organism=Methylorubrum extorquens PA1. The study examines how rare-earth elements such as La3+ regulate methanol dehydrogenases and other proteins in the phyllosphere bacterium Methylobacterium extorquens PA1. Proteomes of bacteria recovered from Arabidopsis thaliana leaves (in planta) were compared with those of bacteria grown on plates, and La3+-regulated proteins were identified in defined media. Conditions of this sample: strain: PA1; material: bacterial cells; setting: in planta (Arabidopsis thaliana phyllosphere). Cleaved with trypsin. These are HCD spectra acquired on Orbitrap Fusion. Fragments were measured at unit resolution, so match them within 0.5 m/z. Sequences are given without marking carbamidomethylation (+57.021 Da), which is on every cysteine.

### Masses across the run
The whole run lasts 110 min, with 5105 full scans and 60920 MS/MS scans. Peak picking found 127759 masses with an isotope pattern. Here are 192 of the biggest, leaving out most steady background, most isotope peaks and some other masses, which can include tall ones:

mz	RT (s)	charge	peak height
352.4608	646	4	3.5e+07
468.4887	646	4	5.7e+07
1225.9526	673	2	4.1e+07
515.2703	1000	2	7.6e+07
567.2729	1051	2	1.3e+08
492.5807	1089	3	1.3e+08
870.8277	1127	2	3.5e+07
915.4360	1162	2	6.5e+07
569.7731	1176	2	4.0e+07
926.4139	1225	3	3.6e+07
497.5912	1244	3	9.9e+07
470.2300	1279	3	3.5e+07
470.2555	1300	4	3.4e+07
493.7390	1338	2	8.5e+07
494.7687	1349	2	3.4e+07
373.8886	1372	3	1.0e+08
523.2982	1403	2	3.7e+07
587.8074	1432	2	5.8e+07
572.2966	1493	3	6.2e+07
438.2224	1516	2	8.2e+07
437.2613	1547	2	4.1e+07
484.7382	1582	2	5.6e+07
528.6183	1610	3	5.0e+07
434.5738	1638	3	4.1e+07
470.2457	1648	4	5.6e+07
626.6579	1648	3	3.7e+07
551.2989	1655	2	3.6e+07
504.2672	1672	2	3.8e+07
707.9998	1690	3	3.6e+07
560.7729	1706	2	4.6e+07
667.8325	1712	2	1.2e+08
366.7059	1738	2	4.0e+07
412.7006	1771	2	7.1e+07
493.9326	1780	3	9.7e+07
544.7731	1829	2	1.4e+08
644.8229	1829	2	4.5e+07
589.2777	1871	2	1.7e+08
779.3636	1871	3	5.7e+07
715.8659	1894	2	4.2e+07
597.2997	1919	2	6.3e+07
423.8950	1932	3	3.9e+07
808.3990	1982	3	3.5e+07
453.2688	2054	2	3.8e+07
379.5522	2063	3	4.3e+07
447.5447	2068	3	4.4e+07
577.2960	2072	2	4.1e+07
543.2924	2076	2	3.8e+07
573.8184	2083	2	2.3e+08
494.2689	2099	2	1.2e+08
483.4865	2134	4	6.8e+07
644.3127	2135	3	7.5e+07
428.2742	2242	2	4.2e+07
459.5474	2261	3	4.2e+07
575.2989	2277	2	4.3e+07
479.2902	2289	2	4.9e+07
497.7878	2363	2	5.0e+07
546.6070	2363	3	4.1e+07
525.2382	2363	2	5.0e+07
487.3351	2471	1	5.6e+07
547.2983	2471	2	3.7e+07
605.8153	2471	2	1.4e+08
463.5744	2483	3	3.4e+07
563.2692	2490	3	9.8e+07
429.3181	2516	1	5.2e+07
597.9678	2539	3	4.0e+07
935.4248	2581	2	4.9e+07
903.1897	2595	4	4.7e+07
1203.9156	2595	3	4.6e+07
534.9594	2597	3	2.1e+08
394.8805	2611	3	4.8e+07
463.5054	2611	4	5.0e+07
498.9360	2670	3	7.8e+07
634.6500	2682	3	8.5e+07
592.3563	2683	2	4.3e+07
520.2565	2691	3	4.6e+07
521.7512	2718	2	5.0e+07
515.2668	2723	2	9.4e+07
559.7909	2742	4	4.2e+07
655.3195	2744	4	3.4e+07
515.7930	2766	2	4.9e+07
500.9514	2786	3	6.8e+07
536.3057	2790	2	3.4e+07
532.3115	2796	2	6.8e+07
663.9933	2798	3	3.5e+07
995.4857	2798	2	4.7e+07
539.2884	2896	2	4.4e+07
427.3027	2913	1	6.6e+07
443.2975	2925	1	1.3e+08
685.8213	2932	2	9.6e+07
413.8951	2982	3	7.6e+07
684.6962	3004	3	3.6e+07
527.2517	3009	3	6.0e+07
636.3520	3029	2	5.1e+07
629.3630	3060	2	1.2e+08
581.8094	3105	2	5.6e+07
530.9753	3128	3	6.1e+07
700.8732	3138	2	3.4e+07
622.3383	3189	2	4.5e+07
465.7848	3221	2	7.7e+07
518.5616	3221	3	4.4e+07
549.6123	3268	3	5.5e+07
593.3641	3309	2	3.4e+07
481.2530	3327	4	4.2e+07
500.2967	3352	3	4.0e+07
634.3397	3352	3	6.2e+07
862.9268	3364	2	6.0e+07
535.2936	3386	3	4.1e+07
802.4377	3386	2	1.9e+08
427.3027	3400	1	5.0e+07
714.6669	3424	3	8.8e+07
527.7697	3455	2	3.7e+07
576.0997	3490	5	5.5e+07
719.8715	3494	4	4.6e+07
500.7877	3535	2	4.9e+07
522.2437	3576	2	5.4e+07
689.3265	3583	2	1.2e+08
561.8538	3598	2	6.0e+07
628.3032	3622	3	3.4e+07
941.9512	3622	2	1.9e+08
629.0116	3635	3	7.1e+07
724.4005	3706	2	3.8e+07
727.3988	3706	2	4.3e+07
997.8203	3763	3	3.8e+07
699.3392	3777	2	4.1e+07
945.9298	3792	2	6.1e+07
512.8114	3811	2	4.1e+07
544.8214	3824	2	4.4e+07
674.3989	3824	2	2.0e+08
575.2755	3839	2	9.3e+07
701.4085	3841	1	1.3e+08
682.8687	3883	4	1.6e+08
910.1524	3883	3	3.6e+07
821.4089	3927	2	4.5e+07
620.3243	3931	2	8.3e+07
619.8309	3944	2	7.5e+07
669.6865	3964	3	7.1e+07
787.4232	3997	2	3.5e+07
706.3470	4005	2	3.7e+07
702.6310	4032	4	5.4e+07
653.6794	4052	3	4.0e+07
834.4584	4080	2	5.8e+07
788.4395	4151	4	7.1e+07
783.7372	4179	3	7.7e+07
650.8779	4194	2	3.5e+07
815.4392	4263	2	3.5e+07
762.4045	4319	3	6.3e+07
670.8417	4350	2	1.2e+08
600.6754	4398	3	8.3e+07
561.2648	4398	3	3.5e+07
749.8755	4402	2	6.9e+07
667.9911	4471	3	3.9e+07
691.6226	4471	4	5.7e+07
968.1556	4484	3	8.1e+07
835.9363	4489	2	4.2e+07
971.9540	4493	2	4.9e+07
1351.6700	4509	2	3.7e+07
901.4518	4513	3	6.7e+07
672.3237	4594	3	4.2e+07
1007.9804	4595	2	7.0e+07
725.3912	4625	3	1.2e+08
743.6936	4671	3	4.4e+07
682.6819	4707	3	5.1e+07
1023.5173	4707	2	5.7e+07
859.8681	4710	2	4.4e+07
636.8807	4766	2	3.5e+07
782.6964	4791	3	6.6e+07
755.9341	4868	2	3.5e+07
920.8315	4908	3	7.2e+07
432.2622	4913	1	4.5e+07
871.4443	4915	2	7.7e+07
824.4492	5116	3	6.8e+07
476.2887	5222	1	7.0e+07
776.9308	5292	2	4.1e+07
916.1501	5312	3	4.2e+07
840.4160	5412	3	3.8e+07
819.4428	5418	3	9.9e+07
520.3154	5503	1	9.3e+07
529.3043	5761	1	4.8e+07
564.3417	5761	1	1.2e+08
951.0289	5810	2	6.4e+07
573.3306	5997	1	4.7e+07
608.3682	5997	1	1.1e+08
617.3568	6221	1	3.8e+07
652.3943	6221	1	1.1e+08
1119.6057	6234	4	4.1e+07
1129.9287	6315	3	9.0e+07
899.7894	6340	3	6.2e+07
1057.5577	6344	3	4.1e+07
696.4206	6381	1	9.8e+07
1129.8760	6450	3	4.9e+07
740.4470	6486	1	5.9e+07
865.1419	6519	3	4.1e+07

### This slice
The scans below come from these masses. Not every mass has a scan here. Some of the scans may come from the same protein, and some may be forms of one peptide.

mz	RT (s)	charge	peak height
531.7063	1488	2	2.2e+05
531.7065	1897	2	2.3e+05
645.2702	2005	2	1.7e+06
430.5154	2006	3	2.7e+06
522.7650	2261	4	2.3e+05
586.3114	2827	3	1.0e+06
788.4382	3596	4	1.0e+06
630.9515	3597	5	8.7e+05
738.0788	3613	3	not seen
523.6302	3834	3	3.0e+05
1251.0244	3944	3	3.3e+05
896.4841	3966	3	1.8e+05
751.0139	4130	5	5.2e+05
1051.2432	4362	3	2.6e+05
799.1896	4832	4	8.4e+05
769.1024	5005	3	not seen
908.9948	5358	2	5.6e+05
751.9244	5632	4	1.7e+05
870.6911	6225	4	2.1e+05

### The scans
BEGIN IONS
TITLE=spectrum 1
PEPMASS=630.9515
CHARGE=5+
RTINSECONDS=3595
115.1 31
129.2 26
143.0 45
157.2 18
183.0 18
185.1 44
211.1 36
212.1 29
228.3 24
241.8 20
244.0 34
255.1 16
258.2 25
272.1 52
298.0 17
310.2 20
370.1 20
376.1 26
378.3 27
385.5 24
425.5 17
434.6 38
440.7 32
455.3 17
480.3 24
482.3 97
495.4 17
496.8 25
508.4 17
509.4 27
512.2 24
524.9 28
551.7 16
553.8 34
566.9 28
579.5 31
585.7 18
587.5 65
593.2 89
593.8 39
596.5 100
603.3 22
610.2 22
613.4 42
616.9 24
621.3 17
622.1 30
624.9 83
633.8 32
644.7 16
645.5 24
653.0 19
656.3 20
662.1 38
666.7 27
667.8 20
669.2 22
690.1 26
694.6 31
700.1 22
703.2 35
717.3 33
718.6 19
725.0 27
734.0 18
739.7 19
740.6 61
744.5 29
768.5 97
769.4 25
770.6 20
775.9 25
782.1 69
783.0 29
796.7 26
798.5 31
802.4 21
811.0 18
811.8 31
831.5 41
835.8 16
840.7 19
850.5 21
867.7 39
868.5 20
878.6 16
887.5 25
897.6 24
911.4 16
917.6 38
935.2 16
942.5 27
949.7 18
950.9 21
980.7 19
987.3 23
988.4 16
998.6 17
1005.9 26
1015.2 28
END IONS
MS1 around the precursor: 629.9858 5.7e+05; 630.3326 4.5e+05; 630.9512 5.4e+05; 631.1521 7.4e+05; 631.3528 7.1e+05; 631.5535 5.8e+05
Candidates:
* AASGTKPNALQQPLKPSPELAAIVGDNPLPR (confident, 99%)
Peak annotations: a2 (115.1), b2 (143.0), y1-H2O (157.2), y2 (272.1), y4 (482.3), y5 (596.5), b7 (613.4), y7 (768.5), y7 13C (769.4), b9 (798.5), y8-NH3 (850.5), y8 (867.7), y8 13C (868.5), y17++ (887.5), y9 (980.7), b20++ (1015.2)

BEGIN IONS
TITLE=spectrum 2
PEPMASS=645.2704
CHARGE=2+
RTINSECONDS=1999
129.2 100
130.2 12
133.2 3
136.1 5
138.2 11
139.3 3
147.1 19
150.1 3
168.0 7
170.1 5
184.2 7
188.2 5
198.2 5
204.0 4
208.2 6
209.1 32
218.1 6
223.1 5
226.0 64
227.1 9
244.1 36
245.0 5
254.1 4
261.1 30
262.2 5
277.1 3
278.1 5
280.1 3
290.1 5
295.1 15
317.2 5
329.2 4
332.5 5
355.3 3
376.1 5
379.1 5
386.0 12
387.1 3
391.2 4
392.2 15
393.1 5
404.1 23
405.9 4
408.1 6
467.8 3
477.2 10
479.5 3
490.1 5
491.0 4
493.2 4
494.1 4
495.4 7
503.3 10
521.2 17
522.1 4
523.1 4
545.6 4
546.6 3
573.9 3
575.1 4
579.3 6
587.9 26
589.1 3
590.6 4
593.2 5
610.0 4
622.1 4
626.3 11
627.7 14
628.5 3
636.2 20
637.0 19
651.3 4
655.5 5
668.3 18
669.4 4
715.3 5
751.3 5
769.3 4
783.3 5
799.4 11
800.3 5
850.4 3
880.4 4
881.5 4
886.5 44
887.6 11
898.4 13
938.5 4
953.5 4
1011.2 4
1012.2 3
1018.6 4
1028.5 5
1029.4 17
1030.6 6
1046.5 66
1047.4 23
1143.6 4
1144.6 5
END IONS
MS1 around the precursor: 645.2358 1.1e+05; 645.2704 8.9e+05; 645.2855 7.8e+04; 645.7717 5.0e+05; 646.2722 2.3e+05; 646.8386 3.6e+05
Candidates:
* DKCSMFEMNK (confident, 99%)
Peak annotations: y1-H2O (129.2), y1 (147.1), b2-H2O (226.0), b2 (244.1), y2 (261.1), a3 (376.1), b3-H2O (386.0), y3 (392.2), y3 13C (393.1), b3 (404.1), y4-H2O (503.3), y4 (521.2), y4 13C (522.1), y9++ (587.9), b5 (622.1), prec-H2O++ (636.2), y5-NH3 (651.3), y5 (668.3), y5 13C (669.4), b6-H2O (751.3), b6 (769.3), y6 (799.4), y6 13C (800.3), b7-H2O (880.4), y7 (886.5), y7 13C (887.6), b7 (898.4), b8 (1029.4), b8 13C (1030.6), y8 (1046.5), y8 13C (1047.4)

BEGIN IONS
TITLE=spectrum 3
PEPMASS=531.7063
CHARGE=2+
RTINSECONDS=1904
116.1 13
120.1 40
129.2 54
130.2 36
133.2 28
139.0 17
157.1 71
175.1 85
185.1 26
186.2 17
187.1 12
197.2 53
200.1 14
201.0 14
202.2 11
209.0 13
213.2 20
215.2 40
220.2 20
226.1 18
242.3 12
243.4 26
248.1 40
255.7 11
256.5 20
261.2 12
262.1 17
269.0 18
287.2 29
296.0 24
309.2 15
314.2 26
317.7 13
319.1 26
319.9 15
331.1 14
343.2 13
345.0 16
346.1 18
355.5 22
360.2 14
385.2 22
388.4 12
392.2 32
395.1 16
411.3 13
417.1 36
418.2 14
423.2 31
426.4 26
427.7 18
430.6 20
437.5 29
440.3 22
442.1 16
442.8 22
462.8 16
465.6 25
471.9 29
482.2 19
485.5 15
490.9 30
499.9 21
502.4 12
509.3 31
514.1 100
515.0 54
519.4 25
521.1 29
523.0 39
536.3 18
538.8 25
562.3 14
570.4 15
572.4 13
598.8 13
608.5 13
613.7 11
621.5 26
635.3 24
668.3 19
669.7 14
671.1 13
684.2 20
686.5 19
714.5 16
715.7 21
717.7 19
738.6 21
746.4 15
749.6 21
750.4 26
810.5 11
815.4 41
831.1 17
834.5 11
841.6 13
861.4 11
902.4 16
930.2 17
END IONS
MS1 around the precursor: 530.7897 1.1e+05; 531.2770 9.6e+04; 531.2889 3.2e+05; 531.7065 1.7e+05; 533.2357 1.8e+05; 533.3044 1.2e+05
Against scan 2, this peptide measures about 227.13 Da lighter. Shared peaks include that scan's y2, y3, y4 and y5. Shifted by that mass: that scan's b5 to 395.1 (b3 here), b7 to 671.1 (b5 here).
Candidates:
* CSM[Oxidation]FEMNK (probable, 90%)
Peak annotations: Imm-F (120.1), y1-H2O (129.2), a1 (133.2), a2 (220.2), b2 (248.1), y2 (261.2), y3 (392.2), b3 (395.1), y4 (521.1), prec-H2O++ (523.0), y5 (668.3), b5 (671.1), y6 (815.4), y7 (902.4)

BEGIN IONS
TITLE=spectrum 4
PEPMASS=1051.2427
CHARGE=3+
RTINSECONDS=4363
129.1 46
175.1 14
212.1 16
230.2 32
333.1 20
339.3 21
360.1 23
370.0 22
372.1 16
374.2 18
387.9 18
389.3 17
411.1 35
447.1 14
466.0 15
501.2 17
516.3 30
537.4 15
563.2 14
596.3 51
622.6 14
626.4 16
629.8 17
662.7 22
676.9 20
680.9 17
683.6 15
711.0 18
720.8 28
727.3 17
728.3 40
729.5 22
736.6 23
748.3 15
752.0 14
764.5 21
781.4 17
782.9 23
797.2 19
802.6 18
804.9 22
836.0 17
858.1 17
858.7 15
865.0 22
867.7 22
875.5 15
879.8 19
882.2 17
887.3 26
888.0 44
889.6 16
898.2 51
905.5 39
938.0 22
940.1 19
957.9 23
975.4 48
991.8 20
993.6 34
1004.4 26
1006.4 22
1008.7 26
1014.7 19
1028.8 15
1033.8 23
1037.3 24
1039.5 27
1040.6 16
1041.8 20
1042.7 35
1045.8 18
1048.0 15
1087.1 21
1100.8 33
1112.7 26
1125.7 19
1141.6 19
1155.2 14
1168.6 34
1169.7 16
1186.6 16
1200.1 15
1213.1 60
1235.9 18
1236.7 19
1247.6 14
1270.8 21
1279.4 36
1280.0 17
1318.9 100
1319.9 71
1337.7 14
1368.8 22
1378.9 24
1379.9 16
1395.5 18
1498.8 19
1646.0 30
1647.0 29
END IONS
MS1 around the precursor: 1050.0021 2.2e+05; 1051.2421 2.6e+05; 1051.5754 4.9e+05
Candidates:
* AASGTKPN[Deamidated]ALQQPLKPSPELAAIVGDNPLPR (unlikely, 30%)
* AASGTKPNALQ[Deamidated]QPLKPSPELAAIVGDNPLPR (unlikely, 10%)
* AASGTKPNALQQ[Deamidated]PLKPSPELAAIVGDNPLPR (unlikely, 5%)
Peak annotations for the leading candidate: y1 (175.1), b3-H2O (212.1), b3 (230.2), b6 (516.3), y5 (596.3), b8 (728.3), b16++ (802.6), y8 (867.7), y25+++ (879.8), b30+++ (993.6), b12 (1168.6), b12 13C (1169.7), y23++ (1213.1), y25++ (1318.9), y16 (1646.0), y16 13C (1647.0)

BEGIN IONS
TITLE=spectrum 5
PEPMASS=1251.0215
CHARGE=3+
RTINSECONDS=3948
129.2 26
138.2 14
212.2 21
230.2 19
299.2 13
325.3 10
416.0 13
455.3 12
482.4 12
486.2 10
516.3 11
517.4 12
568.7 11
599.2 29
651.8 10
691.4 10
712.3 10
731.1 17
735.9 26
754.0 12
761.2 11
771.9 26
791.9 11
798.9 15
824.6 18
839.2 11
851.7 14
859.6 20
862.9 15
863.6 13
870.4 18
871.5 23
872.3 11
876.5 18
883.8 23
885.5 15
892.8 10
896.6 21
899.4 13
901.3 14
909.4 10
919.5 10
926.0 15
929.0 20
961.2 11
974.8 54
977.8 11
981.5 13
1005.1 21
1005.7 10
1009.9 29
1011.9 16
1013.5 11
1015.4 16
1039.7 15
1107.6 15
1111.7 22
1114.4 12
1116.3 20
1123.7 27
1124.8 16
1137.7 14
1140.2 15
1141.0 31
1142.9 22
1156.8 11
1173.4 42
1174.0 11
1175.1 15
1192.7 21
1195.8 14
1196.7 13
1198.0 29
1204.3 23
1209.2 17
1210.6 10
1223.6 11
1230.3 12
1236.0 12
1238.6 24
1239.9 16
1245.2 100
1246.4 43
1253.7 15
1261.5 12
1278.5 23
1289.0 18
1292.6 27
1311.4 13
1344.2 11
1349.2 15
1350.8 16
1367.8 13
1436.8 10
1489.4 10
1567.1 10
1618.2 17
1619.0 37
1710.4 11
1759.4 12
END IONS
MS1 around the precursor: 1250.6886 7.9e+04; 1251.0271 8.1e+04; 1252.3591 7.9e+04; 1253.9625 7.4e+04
Candidates: no confident match

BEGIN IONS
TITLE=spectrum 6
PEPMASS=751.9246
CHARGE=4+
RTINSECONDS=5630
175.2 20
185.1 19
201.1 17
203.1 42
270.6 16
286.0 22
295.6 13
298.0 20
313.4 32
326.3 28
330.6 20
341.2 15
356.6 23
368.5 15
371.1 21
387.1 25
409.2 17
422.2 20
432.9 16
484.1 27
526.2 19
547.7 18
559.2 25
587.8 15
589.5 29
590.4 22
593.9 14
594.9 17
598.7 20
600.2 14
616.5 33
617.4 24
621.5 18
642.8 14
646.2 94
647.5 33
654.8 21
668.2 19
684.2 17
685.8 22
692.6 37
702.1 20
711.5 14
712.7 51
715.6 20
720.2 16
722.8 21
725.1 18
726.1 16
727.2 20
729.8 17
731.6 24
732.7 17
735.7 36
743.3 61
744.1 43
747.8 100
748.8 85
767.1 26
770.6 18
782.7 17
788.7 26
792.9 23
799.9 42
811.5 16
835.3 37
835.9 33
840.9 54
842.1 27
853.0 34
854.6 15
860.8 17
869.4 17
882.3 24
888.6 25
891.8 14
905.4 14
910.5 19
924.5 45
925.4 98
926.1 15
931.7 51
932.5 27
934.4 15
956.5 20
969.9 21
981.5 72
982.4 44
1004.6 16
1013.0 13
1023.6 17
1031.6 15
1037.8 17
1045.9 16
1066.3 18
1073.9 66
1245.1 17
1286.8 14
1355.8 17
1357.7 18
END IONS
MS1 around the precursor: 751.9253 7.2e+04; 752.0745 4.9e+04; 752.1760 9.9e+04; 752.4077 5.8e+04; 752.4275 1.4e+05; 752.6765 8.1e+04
Candidates:
* LVAELKDKAPAFAPIDPALIALTGAVEDR (confident, 99%)
Peak annotations: y1 (175.2), y5 (589.5), y6 (646.2), b16++ (840.9), b18++ (924.5), y9 (931.7), y9 13C (932.5), b19++ (981.5), b20++ or a10 (1037.8)

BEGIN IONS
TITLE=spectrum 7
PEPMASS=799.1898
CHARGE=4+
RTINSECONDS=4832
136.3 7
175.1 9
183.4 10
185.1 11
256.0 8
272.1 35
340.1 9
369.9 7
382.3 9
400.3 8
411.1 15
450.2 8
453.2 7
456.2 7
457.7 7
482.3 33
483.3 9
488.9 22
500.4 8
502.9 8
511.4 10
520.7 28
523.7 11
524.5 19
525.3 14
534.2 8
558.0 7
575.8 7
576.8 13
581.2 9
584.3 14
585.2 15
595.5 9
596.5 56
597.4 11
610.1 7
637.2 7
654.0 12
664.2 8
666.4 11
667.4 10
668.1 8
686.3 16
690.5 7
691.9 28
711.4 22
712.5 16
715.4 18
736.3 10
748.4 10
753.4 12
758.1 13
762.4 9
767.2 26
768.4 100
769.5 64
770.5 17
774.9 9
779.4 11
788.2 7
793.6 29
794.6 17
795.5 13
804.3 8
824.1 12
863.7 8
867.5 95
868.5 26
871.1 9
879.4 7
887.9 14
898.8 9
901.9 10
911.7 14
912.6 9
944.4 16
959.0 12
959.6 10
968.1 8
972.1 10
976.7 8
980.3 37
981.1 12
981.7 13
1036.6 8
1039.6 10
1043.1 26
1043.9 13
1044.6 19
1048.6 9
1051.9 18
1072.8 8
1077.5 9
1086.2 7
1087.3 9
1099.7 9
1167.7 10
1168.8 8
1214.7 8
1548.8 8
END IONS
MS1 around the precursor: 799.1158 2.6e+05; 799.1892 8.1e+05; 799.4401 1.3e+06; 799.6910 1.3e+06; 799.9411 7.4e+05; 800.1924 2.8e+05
Candidates: no reliable match

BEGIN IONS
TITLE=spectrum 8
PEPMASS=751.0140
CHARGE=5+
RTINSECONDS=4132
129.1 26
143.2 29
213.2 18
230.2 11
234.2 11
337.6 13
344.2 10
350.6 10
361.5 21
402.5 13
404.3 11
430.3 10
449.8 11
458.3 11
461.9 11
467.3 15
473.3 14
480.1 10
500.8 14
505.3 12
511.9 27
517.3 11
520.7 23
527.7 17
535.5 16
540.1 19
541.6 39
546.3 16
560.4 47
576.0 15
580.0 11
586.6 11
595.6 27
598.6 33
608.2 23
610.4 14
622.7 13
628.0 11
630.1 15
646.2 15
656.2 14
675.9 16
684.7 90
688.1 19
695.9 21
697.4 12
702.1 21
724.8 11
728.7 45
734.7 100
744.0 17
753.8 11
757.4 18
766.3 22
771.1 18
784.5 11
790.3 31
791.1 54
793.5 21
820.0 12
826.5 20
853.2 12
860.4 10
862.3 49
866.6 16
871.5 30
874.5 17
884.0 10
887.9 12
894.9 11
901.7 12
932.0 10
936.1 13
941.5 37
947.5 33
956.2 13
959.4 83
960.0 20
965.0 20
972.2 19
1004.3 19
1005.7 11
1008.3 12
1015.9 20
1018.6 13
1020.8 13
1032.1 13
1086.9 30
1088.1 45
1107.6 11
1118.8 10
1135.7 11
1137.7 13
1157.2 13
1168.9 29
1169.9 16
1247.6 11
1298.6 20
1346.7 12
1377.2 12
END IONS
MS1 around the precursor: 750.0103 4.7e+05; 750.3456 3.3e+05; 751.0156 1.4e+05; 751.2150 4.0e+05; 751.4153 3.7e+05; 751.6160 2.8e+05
Candidates:
* AASGTKPNALQQPLKPSPELAAIVGDN[Deamidated]PLPRGEVVSK (possible, 45%)
* AASGTKPN[Deamidated]ALQQPLKPSPELAAIVGDNPLPRGEVVSK (unlikely, 20%)
Peak annotations for the leading candidate: y1-H2O (129.1), b2 (143.2), b3 (230.2), y2 (234.2), y10++ (541.6), y14++ (734.7), y7-NH3 (757.4), y15++ (791.1), y25+++ or y17++ (862.3), y8 (871.5), b13-NH3 (1247.6)

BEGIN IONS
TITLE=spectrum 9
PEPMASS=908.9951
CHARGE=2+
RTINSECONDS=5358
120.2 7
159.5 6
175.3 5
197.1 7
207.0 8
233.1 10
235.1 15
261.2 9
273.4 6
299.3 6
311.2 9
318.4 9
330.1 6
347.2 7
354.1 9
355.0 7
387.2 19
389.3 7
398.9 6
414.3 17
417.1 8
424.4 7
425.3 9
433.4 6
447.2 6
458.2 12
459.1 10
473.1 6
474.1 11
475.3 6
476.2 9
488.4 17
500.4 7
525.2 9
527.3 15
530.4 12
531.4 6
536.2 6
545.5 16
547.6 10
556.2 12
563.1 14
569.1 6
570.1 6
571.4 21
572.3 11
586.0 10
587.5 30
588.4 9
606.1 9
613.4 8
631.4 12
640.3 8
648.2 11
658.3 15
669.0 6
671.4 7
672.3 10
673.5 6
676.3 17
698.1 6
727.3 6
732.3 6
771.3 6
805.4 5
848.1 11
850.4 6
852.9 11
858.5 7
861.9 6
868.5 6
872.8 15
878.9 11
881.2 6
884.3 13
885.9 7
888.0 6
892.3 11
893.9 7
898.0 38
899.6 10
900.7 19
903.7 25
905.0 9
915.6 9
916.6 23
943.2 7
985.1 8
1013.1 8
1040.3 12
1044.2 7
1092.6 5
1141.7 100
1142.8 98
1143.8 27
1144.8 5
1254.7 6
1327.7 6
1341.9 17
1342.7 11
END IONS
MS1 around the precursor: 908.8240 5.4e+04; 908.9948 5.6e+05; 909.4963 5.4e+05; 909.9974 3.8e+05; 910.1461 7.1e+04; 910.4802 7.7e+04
Candidates:
* SFLGASLPEGADAITLVR (confident, 99%)
Peak annotations: Imm-F (120.2), y1 (175.3), a2 (207.0), b2 (235.1), b3-H2O (330.1), y3 or b4-H2O (387.2), b5-H2O or y9++ (458.2), b5 (476.2), y4 (488.4), b6-H2O (545.5), b6 (563.1), y11++ (571.4), b7-H2O (658.3), y13++ (671.4), y6 (672.3), b7 (676.3), y8 (858.5), y9 (915.6), y11 (1141.7), y12 (1254.7), y13 (1341.9)

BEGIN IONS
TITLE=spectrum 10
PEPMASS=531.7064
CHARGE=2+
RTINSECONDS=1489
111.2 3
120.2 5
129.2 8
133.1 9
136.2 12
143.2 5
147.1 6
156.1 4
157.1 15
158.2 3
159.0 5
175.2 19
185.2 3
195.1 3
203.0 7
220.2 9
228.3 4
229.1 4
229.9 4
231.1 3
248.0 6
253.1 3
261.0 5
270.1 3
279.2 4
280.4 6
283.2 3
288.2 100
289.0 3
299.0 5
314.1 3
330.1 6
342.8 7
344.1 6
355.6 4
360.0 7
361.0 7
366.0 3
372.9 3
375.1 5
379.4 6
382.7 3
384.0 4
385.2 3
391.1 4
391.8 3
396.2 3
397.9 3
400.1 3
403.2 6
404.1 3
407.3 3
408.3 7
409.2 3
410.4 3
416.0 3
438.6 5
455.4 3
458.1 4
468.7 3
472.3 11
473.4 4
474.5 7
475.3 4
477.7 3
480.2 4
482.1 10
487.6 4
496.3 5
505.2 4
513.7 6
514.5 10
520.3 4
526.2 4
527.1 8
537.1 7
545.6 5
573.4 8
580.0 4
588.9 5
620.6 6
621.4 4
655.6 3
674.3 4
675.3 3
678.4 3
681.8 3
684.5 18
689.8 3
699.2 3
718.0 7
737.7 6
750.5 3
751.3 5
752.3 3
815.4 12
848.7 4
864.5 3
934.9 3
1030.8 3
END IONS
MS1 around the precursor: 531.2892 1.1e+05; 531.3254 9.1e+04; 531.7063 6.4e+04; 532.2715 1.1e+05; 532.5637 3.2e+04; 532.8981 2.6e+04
Candidates:
* CSMFEM[Oxidation]NK (confident, 99%)
Peak annotations: Imm-F (120.2), y1-H2O (129.2), a1 (133.1), y1 (147.1), a2 (220.2), b2 (248.0), b4 (526.2), y5 (684.5), y6 (815.4)

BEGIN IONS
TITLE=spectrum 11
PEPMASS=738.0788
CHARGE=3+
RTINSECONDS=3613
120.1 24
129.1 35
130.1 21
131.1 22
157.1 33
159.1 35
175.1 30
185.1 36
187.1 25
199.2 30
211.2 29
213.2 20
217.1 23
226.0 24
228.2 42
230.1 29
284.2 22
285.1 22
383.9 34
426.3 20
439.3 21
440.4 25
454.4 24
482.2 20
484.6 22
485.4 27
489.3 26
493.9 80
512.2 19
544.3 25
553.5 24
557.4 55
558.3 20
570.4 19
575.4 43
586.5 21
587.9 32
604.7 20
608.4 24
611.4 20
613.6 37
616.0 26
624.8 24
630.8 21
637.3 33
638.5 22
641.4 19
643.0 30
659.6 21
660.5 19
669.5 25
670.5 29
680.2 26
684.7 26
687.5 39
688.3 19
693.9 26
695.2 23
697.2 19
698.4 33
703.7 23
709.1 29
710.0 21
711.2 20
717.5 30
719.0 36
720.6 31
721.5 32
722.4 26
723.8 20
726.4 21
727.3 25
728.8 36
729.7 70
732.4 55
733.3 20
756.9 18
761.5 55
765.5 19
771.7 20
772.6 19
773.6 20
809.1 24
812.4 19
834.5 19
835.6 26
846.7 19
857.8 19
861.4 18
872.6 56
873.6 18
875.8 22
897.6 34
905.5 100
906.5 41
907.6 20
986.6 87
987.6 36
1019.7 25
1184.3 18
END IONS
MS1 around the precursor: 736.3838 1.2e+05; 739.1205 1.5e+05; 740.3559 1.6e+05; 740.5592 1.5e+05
Candidates:
* SATKTPTPLLDTPQSVSVITR (confident, 99%)
Peak annotations: a2 (131.1), y1-H2O (157.1), b2 (159.1), y1 (175.1), b5 (489.3), y9++ (493.9), y10++ (544.3), y5 (575.4), b7 (687.5), b7 13C (688.3), b14-H2O++ (717.5), b14++ (726.4), prec-H2O+++ (732.4), y7 (761.5), b9 (897.6), y9 (986.6), y9 13C (987.6), b20++ (1019.7)

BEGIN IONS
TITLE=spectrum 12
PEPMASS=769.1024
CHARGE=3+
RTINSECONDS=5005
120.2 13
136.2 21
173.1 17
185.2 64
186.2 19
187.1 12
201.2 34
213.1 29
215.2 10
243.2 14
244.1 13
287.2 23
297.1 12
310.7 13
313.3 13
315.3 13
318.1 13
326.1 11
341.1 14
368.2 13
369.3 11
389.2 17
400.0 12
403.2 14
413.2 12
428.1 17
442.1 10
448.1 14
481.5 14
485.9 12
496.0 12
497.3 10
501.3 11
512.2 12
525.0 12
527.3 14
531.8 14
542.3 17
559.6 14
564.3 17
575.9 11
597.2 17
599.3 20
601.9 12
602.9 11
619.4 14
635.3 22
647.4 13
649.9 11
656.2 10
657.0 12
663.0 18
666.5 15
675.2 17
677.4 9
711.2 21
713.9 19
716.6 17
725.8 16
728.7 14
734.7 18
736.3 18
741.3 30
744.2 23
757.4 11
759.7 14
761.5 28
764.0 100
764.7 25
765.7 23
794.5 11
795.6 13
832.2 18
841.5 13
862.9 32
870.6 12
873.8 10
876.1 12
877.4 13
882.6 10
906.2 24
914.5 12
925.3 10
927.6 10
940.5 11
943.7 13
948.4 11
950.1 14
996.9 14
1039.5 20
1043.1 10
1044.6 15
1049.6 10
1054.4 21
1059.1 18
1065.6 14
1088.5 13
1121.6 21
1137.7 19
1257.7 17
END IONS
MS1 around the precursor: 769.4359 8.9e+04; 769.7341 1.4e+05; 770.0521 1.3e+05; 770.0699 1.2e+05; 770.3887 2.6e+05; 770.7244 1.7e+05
Candidates: no peptide assigned

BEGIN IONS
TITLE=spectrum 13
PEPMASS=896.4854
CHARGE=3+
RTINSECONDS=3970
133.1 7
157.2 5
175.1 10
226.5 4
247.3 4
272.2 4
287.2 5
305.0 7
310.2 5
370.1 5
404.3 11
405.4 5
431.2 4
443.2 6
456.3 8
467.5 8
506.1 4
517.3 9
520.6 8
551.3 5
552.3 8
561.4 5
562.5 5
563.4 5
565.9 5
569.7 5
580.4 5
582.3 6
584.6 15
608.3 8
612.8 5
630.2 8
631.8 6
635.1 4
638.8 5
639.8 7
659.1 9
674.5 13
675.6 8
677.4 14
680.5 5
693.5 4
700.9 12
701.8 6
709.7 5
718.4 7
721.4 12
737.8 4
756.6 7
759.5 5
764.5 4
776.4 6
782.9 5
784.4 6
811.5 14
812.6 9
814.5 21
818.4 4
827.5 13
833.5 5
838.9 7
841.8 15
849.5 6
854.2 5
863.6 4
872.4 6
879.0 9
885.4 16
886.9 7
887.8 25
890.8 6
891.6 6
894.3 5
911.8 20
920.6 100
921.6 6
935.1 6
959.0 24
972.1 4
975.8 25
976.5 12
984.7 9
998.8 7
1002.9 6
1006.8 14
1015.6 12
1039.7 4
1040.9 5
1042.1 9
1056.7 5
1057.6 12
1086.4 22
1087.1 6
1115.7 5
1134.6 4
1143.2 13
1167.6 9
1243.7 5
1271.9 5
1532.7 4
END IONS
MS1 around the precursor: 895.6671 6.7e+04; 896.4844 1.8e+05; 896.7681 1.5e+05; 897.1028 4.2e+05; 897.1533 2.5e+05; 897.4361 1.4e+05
Relative to scan 1, the neutral mass is about 463.29 Da lighter. Moved by the same mass: that scan's y5 to 133.1 (y1 here), y7 to 305.0 (y3 here), y8 to 404.3 (y4 here), y9 to 517.3 (y5 here).
Candidates:
* AASGTKPNALQQPLKPSPELAAIVGDN (probable, 85%)
Peak annotations: y1 (133.1), y3 (305.0), y4 (404.3), y5 (517.3), b12++ (584.6), y7 (659.1), b20+++ (677.4), b21+++ (700.9), b18-H2O++ or b18-NH3++ (885.4), b19++ (959.0), b11 (1039.7), b22++ (1086.4), b12 (1167.6)

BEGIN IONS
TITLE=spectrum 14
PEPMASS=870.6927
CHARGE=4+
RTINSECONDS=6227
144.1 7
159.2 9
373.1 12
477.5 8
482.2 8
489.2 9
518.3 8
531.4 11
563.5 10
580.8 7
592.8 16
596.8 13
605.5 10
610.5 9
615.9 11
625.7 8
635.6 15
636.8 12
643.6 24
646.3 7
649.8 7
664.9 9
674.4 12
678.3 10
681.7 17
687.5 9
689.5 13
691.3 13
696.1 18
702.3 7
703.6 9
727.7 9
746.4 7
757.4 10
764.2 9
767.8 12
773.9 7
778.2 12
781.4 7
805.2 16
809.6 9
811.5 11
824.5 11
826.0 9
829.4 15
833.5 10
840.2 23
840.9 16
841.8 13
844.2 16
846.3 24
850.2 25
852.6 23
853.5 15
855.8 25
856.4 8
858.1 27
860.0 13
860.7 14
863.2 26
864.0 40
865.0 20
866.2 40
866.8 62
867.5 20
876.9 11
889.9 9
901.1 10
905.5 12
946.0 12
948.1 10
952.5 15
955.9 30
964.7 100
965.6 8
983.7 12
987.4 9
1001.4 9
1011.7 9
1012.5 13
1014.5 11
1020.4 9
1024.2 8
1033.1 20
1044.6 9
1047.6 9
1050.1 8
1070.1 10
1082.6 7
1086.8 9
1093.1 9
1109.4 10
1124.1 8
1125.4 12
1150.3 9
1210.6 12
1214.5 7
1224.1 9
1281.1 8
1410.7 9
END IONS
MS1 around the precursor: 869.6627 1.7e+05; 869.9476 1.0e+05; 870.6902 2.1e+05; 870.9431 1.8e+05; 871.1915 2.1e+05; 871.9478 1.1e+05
Candidates: unknown

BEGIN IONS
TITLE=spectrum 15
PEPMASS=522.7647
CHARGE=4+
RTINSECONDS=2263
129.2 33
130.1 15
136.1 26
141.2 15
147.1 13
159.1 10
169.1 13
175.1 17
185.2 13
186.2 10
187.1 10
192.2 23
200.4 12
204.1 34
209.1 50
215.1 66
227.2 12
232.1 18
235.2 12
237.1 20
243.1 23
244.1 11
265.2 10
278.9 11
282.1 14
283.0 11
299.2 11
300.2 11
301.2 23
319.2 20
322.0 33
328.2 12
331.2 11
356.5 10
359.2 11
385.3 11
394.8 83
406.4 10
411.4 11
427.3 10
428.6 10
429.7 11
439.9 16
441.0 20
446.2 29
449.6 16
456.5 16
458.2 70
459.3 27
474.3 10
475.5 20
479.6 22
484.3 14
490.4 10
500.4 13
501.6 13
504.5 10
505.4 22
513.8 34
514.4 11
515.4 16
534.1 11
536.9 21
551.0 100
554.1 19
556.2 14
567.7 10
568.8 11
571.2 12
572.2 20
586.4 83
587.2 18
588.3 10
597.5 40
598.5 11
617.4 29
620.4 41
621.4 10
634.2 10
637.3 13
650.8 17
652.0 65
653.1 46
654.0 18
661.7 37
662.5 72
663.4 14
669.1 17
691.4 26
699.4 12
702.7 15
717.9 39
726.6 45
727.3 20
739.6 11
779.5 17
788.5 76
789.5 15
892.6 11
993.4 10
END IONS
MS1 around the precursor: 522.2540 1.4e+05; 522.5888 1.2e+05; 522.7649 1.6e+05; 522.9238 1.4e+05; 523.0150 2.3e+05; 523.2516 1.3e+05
Candidates: not identified

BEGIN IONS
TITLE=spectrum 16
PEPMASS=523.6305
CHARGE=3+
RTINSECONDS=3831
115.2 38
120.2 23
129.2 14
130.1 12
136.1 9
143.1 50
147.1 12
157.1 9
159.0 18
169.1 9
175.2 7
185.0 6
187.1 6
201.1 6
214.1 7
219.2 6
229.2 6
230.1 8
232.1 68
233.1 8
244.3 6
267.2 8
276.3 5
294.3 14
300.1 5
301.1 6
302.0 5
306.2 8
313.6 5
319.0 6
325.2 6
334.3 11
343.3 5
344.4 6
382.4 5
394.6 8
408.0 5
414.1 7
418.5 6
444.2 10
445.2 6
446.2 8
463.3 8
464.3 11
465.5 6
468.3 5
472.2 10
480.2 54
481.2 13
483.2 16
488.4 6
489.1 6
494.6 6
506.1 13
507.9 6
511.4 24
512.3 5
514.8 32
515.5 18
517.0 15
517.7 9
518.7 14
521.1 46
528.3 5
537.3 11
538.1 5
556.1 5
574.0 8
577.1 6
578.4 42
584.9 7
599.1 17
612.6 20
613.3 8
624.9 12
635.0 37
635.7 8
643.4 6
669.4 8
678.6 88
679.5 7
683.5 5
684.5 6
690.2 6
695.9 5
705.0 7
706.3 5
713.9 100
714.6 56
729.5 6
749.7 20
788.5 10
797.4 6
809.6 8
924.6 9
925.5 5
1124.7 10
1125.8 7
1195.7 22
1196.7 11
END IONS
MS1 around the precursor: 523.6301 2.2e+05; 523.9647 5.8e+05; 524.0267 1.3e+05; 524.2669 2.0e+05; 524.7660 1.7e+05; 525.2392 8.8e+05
Candidates:
* AAASLDLITRLPDGR (confident, 99%)
Peak annotations: a2 (115.2), b2 (143.1), y1-H2O (157.1), y1 (175.2), y2 (232.1), b4 (301.1), y7++ (408.0), b5 (414.1), y4 (444.2), y8++ (464.3), prec-H2O+++ (517.7), y9++ (521.1), y10++ (578.4), y11++ (635.0), y12++ (678.6), y13++ (713.9), y14++ (749.7)

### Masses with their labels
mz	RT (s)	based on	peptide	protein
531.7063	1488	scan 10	CSMFEM[Oxidation]NK	DM2 domain-containing protein (A0A1S1P1F2)
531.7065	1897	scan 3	CSM[Oxidation]FEMNK	DM2 domain-containing protein (A0A1S1P1F2)
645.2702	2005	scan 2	DKCSMFEMNK	DM2 domain-containing protein (A0A1S1P1F2)
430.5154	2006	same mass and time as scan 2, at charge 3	DKCSMFEMNK	DM2 domain-containing protein (A0A1S1P1F2)
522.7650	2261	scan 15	unlabelled	-
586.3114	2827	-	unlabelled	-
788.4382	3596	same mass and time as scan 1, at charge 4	AASGTKPNALQQPLKPSPELAAIVGDNPLPR	DM2 domain-containing protein (A0A1S1P1F2)
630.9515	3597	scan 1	AASGTKPNALQQPLKPSPELAAIVGDNPLPR	DM2 domain-containing protein (A0A1S1P1F2)
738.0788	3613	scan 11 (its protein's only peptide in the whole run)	SATKTPTPLLDTPQSVSVITR	TonB-dependent receptor (A0A1S1PAH6) (rests on one peptide)
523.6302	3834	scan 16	AAASLDLITRLPDGR	crtF
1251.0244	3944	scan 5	unlabelled	-
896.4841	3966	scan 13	AASGTKPNALQQPLKPSPELAAIVGDN	DM2 domain-containing protein (A0A1S1P1F2)
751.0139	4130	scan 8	AASGTKPNALQQPLKPSPELAAIVGDN[Deamidated]PLPRGEVVSK (only a guess)	DM2 domain-containing protein (A0A1S1P1F2), if the peptide is right
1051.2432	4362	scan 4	AASGTKPN[Deamidated]ALQQPLKPSPELAAIVGDNPLPR (only a guess)	DM2 domain-containing protein (A0A1S1P1F2), if the peptide is right
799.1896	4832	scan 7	unlabelled	-
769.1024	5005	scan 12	unlabelled	-
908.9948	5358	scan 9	SFLGASLPEGADAITLVR	crtF
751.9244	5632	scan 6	LVAELKDKAPAFAPIDPALIALTGAVEDR	ruvA
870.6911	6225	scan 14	unlabelled	-

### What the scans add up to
- Scans 1, 2, 3, 10 and 13: 4 peptides of DM2 domain-containing protein (BK022_22630, A0A1S1P1F2, Methylorubrum extorquens). These scans cover residues 25-55 and 93-102 of its 110 residues. Scans 4 and 8 may belong here too.
- Scans 9 and 16: 2 peptides of Hydroxyneurosporene methyltransferase CrtF (crtF, A0A2N9AQQ8, Methylorubrum extorquens). These scans cover residues 108-122 and 272-289 of its 385 residues.